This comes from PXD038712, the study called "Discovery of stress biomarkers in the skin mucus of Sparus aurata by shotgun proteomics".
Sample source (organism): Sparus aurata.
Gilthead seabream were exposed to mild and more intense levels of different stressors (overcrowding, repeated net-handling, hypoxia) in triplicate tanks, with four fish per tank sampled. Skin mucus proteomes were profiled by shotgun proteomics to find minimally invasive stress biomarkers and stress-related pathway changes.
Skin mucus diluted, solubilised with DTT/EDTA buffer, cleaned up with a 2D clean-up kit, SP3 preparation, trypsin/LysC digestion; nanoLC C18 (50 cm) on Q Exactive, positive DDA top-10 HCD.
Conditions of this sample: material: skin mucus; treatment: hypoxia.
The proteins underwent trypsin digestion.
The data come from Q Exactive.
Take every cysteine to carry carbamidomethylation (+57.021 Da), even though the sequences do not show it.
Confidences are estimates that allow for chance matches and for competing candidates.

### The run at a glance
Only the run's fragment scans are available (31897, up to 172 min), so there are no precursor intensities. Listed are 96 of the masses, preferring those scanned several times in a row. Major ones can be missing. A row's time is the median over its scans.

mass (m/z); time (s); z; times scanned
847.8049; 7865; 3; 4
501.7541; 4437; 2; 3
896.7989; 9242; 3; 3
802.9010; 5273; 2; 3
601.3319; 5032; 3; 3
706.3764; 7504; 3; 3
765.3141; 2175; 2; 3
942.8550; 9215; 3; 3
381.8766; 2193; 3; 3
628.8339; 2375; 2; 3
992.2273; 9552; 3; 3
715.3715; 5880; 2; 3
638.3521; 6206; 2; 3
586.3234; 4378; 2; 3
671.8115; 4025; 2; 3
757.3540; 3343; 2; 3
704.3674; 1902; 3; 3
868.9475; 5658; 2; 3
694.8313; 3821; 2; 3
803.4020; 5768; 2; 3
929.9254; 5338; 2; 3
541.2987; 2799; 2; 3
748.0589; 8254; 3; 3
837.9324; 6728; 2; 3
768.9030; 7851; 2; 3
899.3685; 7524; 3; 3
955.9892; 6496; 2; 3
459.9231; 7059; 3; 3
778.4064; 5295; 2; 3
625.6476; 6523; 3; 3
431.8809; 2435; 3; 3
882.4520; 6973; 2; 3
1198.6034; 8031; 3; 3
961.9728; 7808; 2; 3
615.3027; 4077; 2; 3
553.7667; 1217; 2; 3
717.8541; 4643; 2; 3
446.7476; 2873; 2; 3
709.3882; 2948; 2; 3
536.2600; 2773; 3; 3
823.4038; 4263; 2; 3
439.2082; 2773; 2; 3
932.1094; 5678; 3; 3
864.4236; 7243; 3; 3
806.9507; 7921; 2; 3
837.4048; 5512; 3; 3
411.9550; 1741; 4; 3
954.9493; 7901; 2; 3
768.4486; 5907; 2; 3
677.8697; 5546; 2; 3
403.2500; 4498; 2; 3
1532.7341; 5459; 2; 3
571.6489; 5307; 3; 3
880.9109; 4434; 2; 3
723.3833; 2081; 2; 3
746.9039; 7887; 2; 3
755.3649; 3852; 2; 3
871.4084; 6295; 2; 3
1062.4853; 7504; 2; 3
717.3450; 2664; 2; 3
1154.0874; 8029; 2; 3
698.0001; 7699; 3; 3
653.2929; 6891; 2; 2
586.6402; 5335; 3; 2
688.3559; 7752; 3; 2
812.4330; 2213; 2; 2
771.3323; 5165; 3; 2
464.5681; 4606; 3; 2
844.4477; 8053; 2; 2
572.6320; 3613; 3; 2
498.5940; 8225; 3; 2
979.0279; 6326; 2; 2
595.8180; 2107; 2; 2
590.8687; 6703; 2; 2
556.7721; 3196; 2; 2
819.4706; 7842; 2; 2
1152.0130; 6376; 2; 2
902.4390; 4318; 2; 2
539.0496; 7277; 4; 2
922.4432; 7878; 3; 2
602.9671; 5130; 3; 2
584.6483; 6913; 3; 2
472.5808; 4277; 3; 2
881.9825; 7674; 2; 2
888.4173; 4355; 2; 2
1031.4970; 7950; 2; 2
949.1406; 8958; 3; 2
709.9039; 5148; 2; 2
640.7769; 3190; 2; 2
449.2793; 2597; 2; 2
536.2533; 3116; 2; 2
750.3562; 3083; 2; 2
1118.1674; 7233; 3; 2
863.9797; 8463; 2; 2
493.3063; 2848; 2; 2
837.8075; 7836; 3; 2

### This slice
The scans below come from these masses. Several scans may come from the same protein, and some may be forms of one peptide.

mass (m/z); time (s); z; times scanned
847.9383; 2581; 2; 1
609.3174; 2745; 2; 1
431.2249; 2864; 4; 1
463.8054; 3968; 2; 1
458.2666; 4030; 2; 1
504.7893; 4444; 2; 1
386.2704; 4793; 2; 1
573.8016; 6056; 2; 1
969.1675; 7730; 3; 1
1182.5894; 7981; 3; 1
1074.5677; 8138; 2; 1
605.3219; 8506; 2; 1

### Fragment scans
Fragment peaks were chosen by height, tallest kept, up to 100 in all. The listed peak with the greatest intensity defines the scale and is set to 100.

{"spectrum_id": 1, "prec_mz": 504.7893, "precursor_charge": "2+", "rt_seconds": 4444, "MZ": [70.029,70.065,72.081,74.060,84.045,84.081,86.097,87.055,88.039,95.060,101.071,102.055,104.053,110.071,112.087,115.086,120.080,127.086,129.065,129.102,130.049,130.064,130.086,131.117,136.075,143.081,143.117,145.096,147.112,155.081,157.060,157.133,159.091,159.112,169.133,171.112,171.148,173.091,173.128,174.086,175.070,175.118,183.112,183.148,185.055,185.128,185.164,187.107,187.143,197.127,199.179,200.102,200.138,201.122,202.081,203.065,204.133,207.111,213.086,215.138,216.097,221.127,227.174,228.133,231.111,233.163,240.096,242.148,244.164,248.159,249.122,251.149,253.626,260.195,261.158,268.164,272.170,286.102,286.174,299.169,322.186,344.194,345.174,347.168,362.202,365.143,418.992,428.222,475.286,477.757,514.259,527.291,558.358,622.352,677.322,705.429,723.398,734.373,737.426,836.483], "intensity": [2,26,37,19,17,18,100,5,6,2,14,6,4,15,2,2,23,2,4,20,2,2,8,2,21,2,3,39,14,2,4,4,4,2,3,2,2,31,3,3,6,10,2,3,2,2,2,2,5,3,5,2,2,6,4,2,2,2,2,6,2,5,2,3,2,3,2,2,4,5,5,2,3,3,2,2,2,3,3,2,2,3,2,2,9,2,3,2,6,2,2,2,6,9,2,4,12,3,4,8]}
First choice: TALTFLNTK [99%]
Peak labels: 86.097 imm L/I; 145.096 a2+; 173.091 b2+; 120.080 imm F; 129.102 y1-H2O+; 74.060 a1+; 84.081 imm K-NH3; 147.112 y1+; 723.398 y6+; 362.202 y3+; 622.352 y5+; 130.086 y1-NH3+; 836.483 y7+; 215.138 int(LT); 475.286 y4+; 87.055 imm N; 221.127 int(TF-CO); 249.122 int(TF); 187.143 int(LT-CO); 248.159 y2+; 157.133 int(AL-CO); 228.133 int(LN); 344.194 y3-H2O+; 197.127 int(LT-H2O); 286.174 b3+; 233.163 int(FL-CO); 345.174 y3-NH3+; 185.128 int(AL); 155.081 b2-H2O+; 216.097 int(NT); 261.158 int(FL); 231.111 int(TF-H2O); 268.164 b3-H2O+; 200.138 int(LN-CO)

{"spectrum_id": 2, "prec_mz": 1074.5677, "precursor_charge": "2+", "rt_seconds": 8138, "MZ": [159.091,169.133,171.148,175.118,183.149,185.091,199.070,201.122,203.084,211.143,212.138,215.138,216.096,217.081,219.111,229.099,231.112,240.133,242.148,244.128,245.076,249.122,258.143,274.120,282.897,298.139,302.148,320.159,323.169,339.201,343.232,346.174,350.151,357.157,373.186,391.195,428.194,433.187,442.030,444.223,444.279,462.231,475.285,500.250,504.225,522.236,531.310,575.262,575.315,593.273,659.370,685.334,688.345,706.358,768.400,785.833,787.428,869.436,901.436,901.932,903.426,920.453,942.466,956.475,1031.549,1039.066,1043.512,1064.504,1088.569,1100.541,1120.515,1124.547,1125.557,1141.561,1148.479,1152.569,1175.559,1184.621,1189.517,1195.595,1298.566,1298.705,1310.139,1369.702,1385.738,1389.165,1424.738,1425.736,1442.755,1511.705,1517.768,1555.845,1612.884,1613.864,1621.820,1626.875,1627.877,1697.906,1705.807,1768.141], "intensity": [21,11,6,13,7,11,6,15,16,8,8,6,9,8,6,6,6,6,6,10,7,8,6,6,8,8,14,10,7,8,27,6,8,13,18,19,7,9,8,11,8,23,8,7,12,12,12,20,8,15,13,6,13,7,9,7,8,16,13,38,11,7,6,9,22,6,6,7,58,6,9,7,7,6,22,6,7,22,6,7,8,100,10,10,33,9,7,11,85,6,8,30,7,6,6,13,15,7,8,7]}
First choice: MAFTAALGSPIGPFQQSTPVK [90%]
Peak labels: 1298.705 y12+; 1442.755 y14+; 1088.569 y10+; 1385.738 y13+; 1555.845 y15+; 343.232 y3+; 1184.621 y11-NH3+; 1031.549 y9+; 575.262 b6-H2O+; 391.195 int(AFTA); 373.186 int(PFQ); 203.084 b2+; 593.273 b6+; 1627.877 y16+ M+1; 302.148 int(GPF); 688.345 b7-H2O+; 1626.875 y16+; 659.370 y6+; 504.225 b5-H2O+; 522.236 b5+; 531.310 y5+; 1425.736 y14-NH3+; 185.091 int(SP); 320.159 int(AFT); 244.128 int(TAA); 216.096 int(QS); 433.187 b4-H2O+; 787.428 y7+; 249.122 int(FT); 444.279 y4+; 350.151 b3+; 211.143 int(PI); 1424.738 y14-H2O+; 183.149 int(PI-CO); 706.358 b7+; 1697.906 y17+; 231.112 int(FT-H2O); 258.143 int(LGS); 219.111 int(AF); 242.148 int(ALG); 240.133 int(LGS-H2O)

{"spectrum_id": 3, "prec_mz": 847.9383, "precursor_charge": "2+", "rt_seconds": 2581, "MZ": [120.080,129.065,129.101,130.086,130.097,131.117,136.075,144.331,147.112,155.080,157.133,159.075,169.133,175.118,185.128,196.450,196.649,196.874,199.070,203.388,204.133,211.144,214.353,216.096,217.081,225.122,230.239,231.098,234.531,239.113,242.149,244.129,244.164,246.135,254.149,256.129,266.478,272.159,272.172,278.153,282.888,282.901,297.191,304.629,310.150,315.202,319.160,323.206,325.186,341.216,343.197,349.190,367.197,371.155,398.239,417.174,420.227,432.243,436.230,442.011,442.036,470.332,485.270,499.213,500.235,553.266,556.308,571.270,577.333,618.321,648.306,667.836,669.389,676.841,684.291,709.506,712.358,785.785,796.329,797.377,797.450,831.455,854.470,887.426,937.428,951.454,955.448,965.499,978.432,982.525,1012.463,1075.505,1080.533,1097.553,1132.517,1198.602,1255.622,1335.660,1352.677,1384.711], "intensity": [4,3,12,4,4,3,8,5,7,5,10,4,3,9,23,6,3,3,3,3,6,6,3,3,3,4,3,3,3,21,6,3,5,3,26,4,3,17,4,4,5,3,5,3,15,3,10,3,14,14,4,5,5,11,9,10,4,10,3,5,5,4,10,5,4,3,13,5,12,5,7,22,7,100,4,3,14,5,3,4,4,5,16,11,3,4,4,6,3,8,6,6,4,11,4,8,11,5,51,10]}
First choice: LASAPGTDQGQLASGPPK [99%]
Peak labels: 676.841 y14++; 1352.677 y14+; 254.149 b3-H2O+; 185.128 b2+; 667.836 y14-H2O++; 272.159 b3+; 854.470 y9+; 712.358 y15++; 341.216 y3+; 325.186 b4-H2O+; 556.308 y6+; 129.101 y1-H2O+; 371.155 int(PGTD); 1255.622 y13+; 1097.553 y11+; 485.270 y5+; 157.133 a2+; 398.239 y4+; 982.525 y10+; 1198.602 y12+; 147.112 y1+; 669.389 y7+; 965.499 y10-NH3+; 242.149 int(QL); 499.213 int(PGTDQ); 244.164 y2+; 1335.660 y14-NH3+; 155.080 int(PG); 130.086 y1-NH3+; 797.450 y8+; 256.129 int(SAP); 1080.533 y11-NH3+; 343.197 b4+; 159.075 int(AS); 199.070 int(TD-H2O); 323.206 y3-H2O+; 217.081 int(TD); 315.202 a4+; 216.096 int(ASG)

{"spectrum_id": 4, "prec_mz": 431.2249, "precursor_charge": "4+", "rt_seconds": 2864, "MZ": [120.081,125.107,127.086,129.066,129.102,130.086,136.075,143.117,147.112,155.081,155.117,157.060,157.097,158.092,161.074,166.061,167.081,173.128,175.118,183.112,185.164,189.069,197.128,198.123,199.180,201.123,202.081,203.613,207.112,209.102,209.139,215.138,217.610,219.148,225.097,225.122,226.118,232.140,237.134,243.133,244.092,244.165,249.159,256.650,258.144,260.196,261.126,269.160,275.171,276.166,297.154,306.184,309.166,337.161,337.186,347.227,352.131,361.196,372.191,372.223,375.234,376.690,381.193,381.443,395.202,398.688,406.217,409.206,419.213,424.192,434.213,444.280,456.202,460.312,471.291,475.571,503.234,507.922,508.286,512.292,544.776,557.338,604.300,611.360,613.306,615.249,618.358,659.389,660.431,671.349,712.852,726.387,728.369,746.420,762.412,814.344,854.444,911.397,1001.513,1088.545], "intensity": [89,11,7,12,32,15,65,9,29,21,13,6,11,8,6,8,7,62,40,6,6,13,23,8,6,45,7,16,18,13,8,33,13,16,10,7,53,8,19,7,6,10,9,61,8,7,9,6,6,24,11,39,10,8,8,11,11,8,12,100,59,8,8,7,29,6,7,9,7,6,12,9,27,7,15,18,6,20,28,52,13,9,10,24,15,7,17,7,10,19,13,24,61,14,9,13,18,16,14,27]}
First choice: LSPGAAHSFQDVHVTR [99%]
Peak labels: 120.081 imm F; 173.128 a2+; 256.650 y4++; 375.234 y3+; 226.118 int(PGA); 512.292 y4+; 201.123 b2+; 175.118 y1+; 306.184 y5++; 1088.545 y9+; 726.387 y6+; 611.360 y5+; 276.166 y2+; 507.922 y14+++; 475.571 y13+++; 854.444 y7+; 613.306 y10++; 1001.513 y8+; 712.852 y13++; 544.776 y9++; 434.213 int(PGAAH); 297.154 int(PGAA); 604.300 y10-H2O++; 409.206 y10+++; 337.161 int(GAAH); 381.193 y14++++; 158.092 y1-NH3+; 337.186 b4-H2O+; 419.213 y7-NH3++; 381.443 y14++++ M+1; 183.112 b2-H2O+

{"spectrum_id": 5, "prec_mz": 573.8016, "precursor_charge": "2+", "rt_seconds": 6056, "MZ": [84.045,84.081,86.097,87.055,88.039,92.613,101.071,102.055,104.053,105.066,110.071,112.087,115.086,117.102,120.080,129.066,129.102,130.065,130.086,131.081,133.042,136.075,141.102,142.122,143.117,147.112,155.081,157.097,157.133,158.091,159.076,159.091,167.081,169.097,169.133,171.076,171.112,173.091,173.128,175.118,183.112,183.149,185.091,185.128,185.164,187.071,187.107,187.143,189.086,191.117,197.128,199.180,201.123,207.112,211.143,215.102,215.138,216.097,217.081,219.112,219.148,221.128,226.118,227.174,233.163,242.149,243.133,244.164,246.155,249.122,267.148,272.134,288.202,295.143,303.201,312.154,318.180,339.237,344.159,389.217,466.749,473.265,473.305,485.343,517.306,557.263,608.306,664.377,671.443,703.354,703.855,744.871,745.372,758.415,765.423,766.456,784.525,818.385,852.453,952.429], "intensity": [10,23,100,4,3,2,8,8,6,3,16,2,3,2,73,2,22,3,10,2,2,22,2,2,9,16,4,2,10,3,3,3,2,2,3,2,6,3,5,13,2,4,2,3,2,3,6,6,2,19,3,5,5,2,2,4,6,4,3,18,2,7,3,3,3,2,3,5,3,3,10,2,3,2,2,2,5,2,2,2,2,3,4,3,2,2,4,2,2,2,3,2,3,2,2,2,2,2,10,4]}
First choice: FFSTFTQLR [99%]
Peak labels: 86.097 imm L/I; 120.080 imm F; 175.118 y1+; 852.453 y7+; 267.148 a2+; 84.045 imm Q-NH3; 101.071 imm Q; 158.091 y1-NH3+; 288.202 y2+; 295.143 b2+; 765.423 y6+; 664.377 y5+; 112.087 imm R-NH3; 517.306 y4+

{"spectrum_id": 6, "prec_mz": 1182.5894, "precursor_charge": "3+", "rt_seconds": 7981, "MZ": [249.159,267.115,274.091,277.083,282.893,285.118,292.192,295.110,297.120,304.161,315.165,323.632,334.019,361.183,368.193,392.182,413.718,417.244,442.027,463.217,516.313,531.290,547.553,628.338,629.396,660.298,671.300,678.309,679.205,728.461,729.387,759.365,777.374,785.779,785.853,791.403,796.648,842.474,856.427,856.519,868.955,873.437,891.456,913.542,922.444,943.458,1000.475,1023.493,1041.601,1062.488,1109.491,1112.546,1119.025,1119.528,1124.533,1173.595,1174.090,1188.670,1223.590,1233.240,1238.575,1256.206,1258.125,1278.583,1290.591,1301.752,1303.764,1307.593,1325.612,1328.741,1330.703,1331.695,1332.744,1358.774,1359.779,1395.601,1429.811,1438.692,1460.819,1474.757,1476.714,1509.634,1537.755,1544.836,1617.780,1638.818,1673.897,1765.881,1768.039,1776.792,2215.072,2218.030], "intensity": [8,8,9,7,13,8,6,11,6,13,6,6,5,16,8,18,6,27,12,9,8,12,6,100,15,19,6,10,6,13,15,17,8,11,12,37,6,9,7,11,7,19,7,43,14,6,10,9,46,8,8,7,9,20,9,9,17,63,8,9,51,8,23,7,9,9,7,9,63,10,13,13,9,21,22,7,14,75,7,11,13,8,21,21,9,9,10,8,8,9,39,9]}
First choice: no confident match

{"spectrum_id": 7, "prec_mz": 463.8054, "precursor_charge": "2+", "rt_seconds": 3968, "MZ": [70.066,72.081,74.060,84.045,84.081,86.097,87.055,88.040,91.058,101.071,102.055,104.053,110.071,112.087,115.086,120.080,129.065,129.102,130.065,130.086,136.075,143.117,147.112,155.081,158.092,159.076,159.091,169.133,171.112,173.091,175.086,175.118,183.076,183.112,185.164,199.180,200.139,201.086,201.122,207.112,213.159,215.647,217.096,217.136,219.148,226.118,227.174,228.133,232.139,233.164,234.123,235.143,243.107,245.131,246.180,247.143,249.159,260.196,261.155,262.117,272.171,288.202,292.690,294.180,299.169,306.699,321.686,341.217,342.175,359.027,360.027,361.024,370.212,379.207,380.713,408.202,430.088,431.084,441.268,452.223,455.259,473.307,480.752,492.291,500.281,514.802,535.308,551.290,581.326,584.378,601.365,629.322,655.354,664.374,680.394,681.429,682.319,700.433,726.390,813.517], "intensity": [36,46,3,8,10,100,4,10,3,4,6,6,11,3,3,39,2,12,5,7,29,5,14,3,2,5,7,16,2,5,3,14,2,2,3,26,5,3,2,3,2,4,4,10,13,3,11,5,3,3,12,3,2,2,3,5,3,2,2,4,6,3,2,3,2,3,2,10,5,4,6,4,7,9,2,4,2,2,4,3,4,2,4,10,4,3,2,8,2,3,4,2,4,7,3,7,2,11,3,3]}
First choice: LLVQNIVK [98%]
Peak labels: 86.097 imm L/I; 72.081 imm V; 199.180 a2+; 147.112 y1+; 129.102 y1-H2O+; 227.174 b2+; 700.433 y6+; 84.081 imm K-NH3; 341.217 int(LVQ); 84.045 imm Q-NH3; 130.086 y1-NH3+; 681.429 b6+; 342.175 int(VQN); 455.259 int(LVQN); 601.365 y5+; 87.055 imm N; 101.071 imm Q; 813.517 y7+; 246.180 y2+; 473.307 y4+

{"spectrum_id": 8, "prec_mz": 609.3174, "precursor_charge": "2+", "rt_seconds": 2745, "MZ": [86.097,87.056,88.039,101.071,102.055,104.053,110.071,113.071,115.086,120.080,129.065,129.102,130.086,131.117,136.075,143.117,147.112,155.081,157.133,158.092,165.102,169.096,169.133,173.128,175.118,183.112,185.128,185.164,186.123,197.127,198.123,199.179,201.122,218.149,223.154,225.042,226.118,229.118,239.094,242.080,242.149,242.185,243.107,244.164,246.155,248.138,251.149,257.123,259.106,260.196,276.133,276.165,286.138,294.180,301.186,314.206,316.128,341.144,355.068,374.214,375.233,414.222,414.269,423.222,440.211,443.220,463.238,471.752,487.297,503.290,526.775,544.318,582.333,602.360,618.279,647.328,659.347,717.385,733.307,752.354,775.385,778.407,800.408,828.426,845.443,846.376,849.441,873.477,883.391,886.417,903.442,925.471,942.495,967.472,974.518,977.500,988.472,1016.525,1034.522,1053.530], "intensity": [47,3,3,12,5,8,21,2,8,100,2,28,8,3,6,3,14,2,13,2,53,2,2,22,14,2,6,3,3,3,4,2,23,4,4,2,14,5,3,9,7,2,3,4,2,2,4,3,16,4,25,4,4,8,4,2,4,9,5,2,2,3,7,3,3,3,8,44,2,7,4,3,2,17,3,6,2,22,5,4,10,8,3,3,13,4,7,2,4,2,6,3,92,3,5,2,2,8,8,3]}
First choice: FQPQDVQVTR [99%]
Peak labels: 120.080 imm F; 942.495 y8+; 471.752 y8++; 276.133 b2+; 201.122 int(VT); 173.128 int(VT-CO); 717.385 y6+; 602.360 y5+; 259.106 b2-NH3+; 226.118 int(QP); 175.118 y1+; 845.443 y7+; 101.071 imm Q; 341.144 int(PQD); 463.238 y8-NH3++; 503.290 y4+; 526.775 y9-H2O++; 198.123 int(QP-CO); 276.165 y2+; 925.471 y8-NH3+; 414.222 y7-H2O++; 440.211 int(PQDV); 1053.530 y9-NH3+; 423.222 y7++; 88.039 imm D; 248.138 a2+; 375.233 y3+; 158.092 y1-NH3+; 183.112 int(VT-H2O)
Probably mixed in: KHEEDIMVLDDQNNK (3+), giving 147.112 y1+; 618.279 y5+; 733.307 y6+; 752.354 b6+; 883.391 b7+

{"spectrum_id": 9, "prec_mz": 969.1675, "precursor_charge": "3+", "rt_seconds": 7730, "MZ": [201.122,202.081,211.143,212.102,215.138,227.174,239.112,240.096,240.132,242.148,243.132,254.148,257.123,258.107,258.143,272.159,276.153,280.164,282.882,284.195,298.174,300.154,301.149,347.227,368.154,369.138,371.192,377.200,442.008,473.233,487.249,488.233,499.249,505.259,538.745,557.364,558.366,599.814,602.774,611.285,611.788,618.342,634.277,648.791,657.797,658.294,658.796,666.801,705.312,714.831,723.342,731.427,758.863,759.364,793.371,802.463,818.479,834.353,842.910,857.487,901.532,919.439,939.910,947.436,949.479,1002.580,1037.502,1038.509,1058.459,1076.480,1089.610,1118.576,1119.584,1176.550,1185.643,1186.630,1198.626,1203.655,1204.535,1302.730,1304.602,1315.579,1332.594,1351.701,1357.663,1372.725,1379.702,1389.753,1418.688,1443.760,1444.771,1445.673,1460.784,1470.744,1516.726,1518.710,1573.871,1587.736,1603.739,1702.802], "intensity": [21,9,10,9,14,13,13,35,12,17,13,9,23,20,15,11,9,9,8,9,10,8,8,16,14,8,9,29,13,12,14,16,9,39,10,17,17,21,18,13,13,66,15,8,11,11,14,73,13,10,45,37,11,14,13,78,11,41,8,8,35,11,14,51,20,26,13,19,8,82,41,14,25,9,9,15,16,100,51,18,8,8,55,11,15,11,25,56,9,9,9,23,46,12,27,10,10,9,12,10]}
First choice: SSSESRAELEQQLASVNSTVAILQTEK [99%]
Peak labels: 1203.655 y11+; 1076.480 b10+; 802.463 y7+; 666.801 b12++; 618.342 y5+; 1389.753 y13+; 1332.594 b12+; 947.436 b9+; 1204.535 b11+; 1460.784 y14+; 723.342 b13++; 834.353 b8+; 1089.610 y10+; 505.259 y4+; 731.427 y6+; 901.532 y8+; 240.096 int(EQ-H2O); 377.200 y3+; 1516.726 b14+; 1002.580 y9+; 1445.673 b13+; 257.123 int(QQ); 201.122 int(TV); 258.107 int(EQ); 1302.730 y12+; 602.774 b11++; 242.148 int(QL); 488.233 y4-NH3+; 1186.630 y11-NH3+; 258.143 y2-H2O+; 634.277 b6+; 658.796 b12-NH3++ M+1; 487.249 y4-H2O+; 215.138 int(EL-CO); 759.364 b14++ M+1; 243.132 int(EL); 793.371 b15-H2O++; 705.312 b7+; 227.174 int(IL); 1603.739 b15+; 658.294 b12-NH3++; 1372.725 y13-NH3+; 657.797 b12-H2O++; 919.439 a9+; 272.159 int(LAS); 758.863 b14++; 538.745 b10++; 1573.871 y15+; 1702.802 b16+; 714.831 b13-NH3++; 254.148 int(LAS-H2O); 1444.771 y14-NH3+ M+1; 1176.550 a11+; 371.192 int(LEQ); 1185.643 y11-H2O+; 202.081 int(NS); 499.249 int(LEQQ); 276.153 y2+; 284.195 int(VAI); 1443.760 y14-NH3+; 1315.579 b12-NH3+; 1058.459 b10-H2O+; 301.149 int(SVN); 842.910 b16-H2O++; 1304.602 a12+

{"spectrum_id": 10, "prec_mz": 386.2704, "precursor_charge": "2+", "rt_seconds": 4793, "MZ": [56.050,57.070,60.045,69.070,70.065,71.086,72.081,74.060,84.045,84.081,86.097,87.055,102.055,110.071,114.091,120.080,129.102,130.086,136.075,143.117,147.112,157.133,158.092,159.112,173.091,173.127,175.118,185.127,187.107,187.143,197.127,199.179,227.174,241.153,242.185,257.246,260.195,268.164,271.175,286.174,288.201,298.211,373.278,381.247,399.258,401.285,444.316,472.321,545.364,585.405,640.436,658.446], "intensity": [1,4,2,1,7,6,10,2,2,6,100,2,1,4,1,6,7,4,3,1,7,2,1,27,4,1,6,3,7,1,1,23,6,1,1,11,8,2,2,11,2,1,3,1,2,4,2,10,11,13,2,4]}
First choice: LLTALLK [95%]
Peak labels: 86.097 imm L/I; 199.179 a2+; 286.174 int(LTA); 545.364 y5+; 260.195 y2+; 147.112 y1+; 129.102 y1-H2O+; 227.174 b2+; 84.081 imm K-NH3; 173.091 int(TA); 658.446 y6+; 130.086 y1-NH3+; 185.127 int(AL); 373.278 y3+; 399.258 b4+; 268.164 int(LTA-H2O); 157.133 int(AL-CO); 74.060 imm T; 444.316 y4+; 640.436 y6-H2O+; 381.247 b4-H2O+; 242.185 y2-H2O+; 298.211 int(ALL)

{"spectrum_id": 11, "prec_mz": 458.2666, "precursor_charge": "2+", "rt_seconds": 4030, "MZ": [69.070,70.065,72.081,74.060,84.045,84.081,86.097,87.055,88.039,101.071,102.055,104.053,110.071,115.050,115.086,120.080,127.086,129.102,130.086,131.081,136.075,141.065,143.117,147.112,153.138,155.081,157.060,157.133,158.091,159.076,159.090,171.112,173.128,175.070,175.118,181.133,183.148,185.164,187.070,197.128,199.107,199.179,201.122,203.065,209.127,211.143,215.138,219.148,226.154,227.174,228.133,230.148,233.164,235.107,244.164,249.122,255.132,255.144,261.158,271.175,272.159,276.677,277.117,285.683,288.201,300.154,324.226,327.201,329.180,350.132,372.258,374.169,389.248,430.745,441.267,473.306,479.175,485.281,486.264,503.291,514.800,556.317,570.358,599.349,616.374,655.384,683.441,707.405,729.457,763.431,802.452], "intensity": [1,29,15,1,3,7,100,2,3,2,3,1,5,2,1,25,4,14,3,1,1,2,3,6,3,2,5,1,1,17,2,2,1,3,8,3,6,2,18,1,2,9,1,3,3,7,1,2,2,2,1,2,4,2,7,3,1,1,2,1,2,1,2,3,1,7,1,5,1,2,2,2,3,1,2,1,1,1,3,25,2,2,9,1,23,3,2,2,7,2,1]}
First choice: DALINTLR [99%]
Peak labels: 86.097 imm L/I; 503.291 y4+; 616.374 y5+; 187.070 b2+; 159.076 a2+; 199.179 int(LI-CO); 175.118 y1+; 729.457 y6+; 300.154 b3+; 389.248 y3+; 486.264 y4-NH3+; 88.039 a1+; 272.159 a3+; 227.174 int(LI); 87.055 imm N; 215.138 int(TL); 288.201 y2+; 158.091 y1-NH3+; 271.175 y2-NH3+; 599.349 y5-NH3+; 74.060 imm T; 485.281 y4-H2O+; 329.180 int(INT); 228.133 int(IN); 197.128 int(TL-H2O)
Probably mixed in: SDFEPLLPTKPK (3+), giving 147.112 y1+; 203.065 b2+; 244.164 y2+; 350.132 b3+; 372.258 y3+; 473.306 y4+; 479.175 b4+; 570.358 y5+; 683.441 y6+

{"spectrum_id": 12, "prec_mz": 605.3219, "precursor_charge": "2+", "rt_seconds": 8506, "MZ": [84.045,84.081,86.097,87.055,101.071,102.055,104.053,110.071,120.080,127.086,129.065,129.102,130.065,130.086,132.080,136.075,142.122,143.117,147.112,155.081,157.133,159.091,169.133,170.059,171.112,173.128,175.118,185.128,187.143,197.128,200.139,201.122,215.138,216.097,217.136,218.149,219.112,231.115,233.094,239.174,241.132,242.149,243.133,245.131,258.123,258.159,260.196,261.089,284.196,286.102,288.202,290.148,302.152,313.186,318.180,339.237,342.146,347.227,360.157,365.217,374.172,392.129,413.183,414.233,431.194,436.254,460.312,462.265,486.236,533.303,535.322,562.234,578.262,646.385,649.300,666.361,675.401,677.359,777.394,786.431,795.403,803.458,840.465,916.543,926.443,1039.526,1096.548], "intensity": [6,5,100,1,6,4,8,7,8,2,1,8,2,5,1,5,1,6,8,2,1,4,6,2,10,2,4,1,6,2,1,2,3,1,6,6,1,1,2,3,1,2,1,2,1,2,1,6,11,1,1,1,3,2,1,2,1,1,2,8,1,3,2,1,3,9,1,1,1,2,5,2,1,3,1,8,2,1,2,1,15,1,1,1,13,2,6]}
First choice: LGLMEMVAFAK [99%]
Peak labels: 86.097 imm L/I; 795.403 y7+; 926.443 y8+; 284.196 b3+; 171.112 b2+; 436.254 y4+; 147.112 y1+; 666.361 y6+; 365.217 y3+; 120.080 imm F; 104.053 imm M; 129.102 y1-H2O+; 218.149 y2+; 217.136 int(LM-CO); 84.045 imm E-H2O; 261.089 int(ME); 143.117 a2+; 1096.548 y10+; 84.081 imm K-NH3; 535.322 y5+; 130.086 y1-NH3+; 102.055 imm E; 431.194 int(GLME); 302.152 int(GLM); 392.129 int(MEM); 245.131 int(LM); 201.122 y2-NH3+; 233.094 int(ME-CO); 777.394 y7-H2O+; 360.157 int(EMV); 1039.526 y9+; 342.146 int(EMV-H2O); 219.112 int(AF); 200.139 y2-H2O+; 374.172 int(LME); 290.148 int(AFA); 318.180 int(VAF); 231.115 int(MV)

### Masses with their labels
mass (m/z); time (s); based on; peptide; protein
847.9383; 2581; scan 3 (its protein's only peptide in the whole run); LASAPGTDQGQLASGPPK; KMT2D (rests on one peptide)
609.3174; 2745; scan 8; FQPQDVQVTR; a variant or close relative of UQCRC2
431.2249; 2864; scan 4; LSPGAAHSFQDVHVTR; UQCRC2
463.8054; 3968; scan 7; LLVQNIVK; DH domain-containing protein (A0A671WHW8)
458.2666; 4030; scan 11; DALINTLR; USO1
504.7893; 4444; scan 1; TALTFLNTK; Si:dkey-87o1.2 (A0A671X3P8)
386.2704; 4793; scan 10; LLTALLK; USO1
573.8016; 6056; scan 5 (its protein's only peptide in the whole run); FFSTFTQLR; LRRC20 (rests on one peptide)
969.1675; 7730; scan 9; SSSESRAELEQQLASVNSTVAILQTEK; USO1
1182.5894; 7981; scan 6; unlabelled; -
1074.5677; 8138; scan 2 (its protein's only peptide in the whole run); MAFTAALGSPIGPFQQSTPVK; C1q domain-containing protein (A0A671VS32) (rests on one peptide)
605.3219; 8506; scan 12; LGLMEMVAFAK; Glycerol-3-phosphate dehydrogenase [NAD(+)] (A0A671WUQ5)

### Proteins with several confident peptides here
- Scans 4 and 8: 2 peptides of Ubiquinol-cytochrome c reductase core protein 2b (UQCRC2, A0A671TVW8) or of its close relatives.
- Scans 9, 10 and 11: 3 peptides of General vesicular transport factor p115 (USO1, A0A671WUZ8). These scans cover residues 167-173, 781-788 and 882-908 of its 980 residues.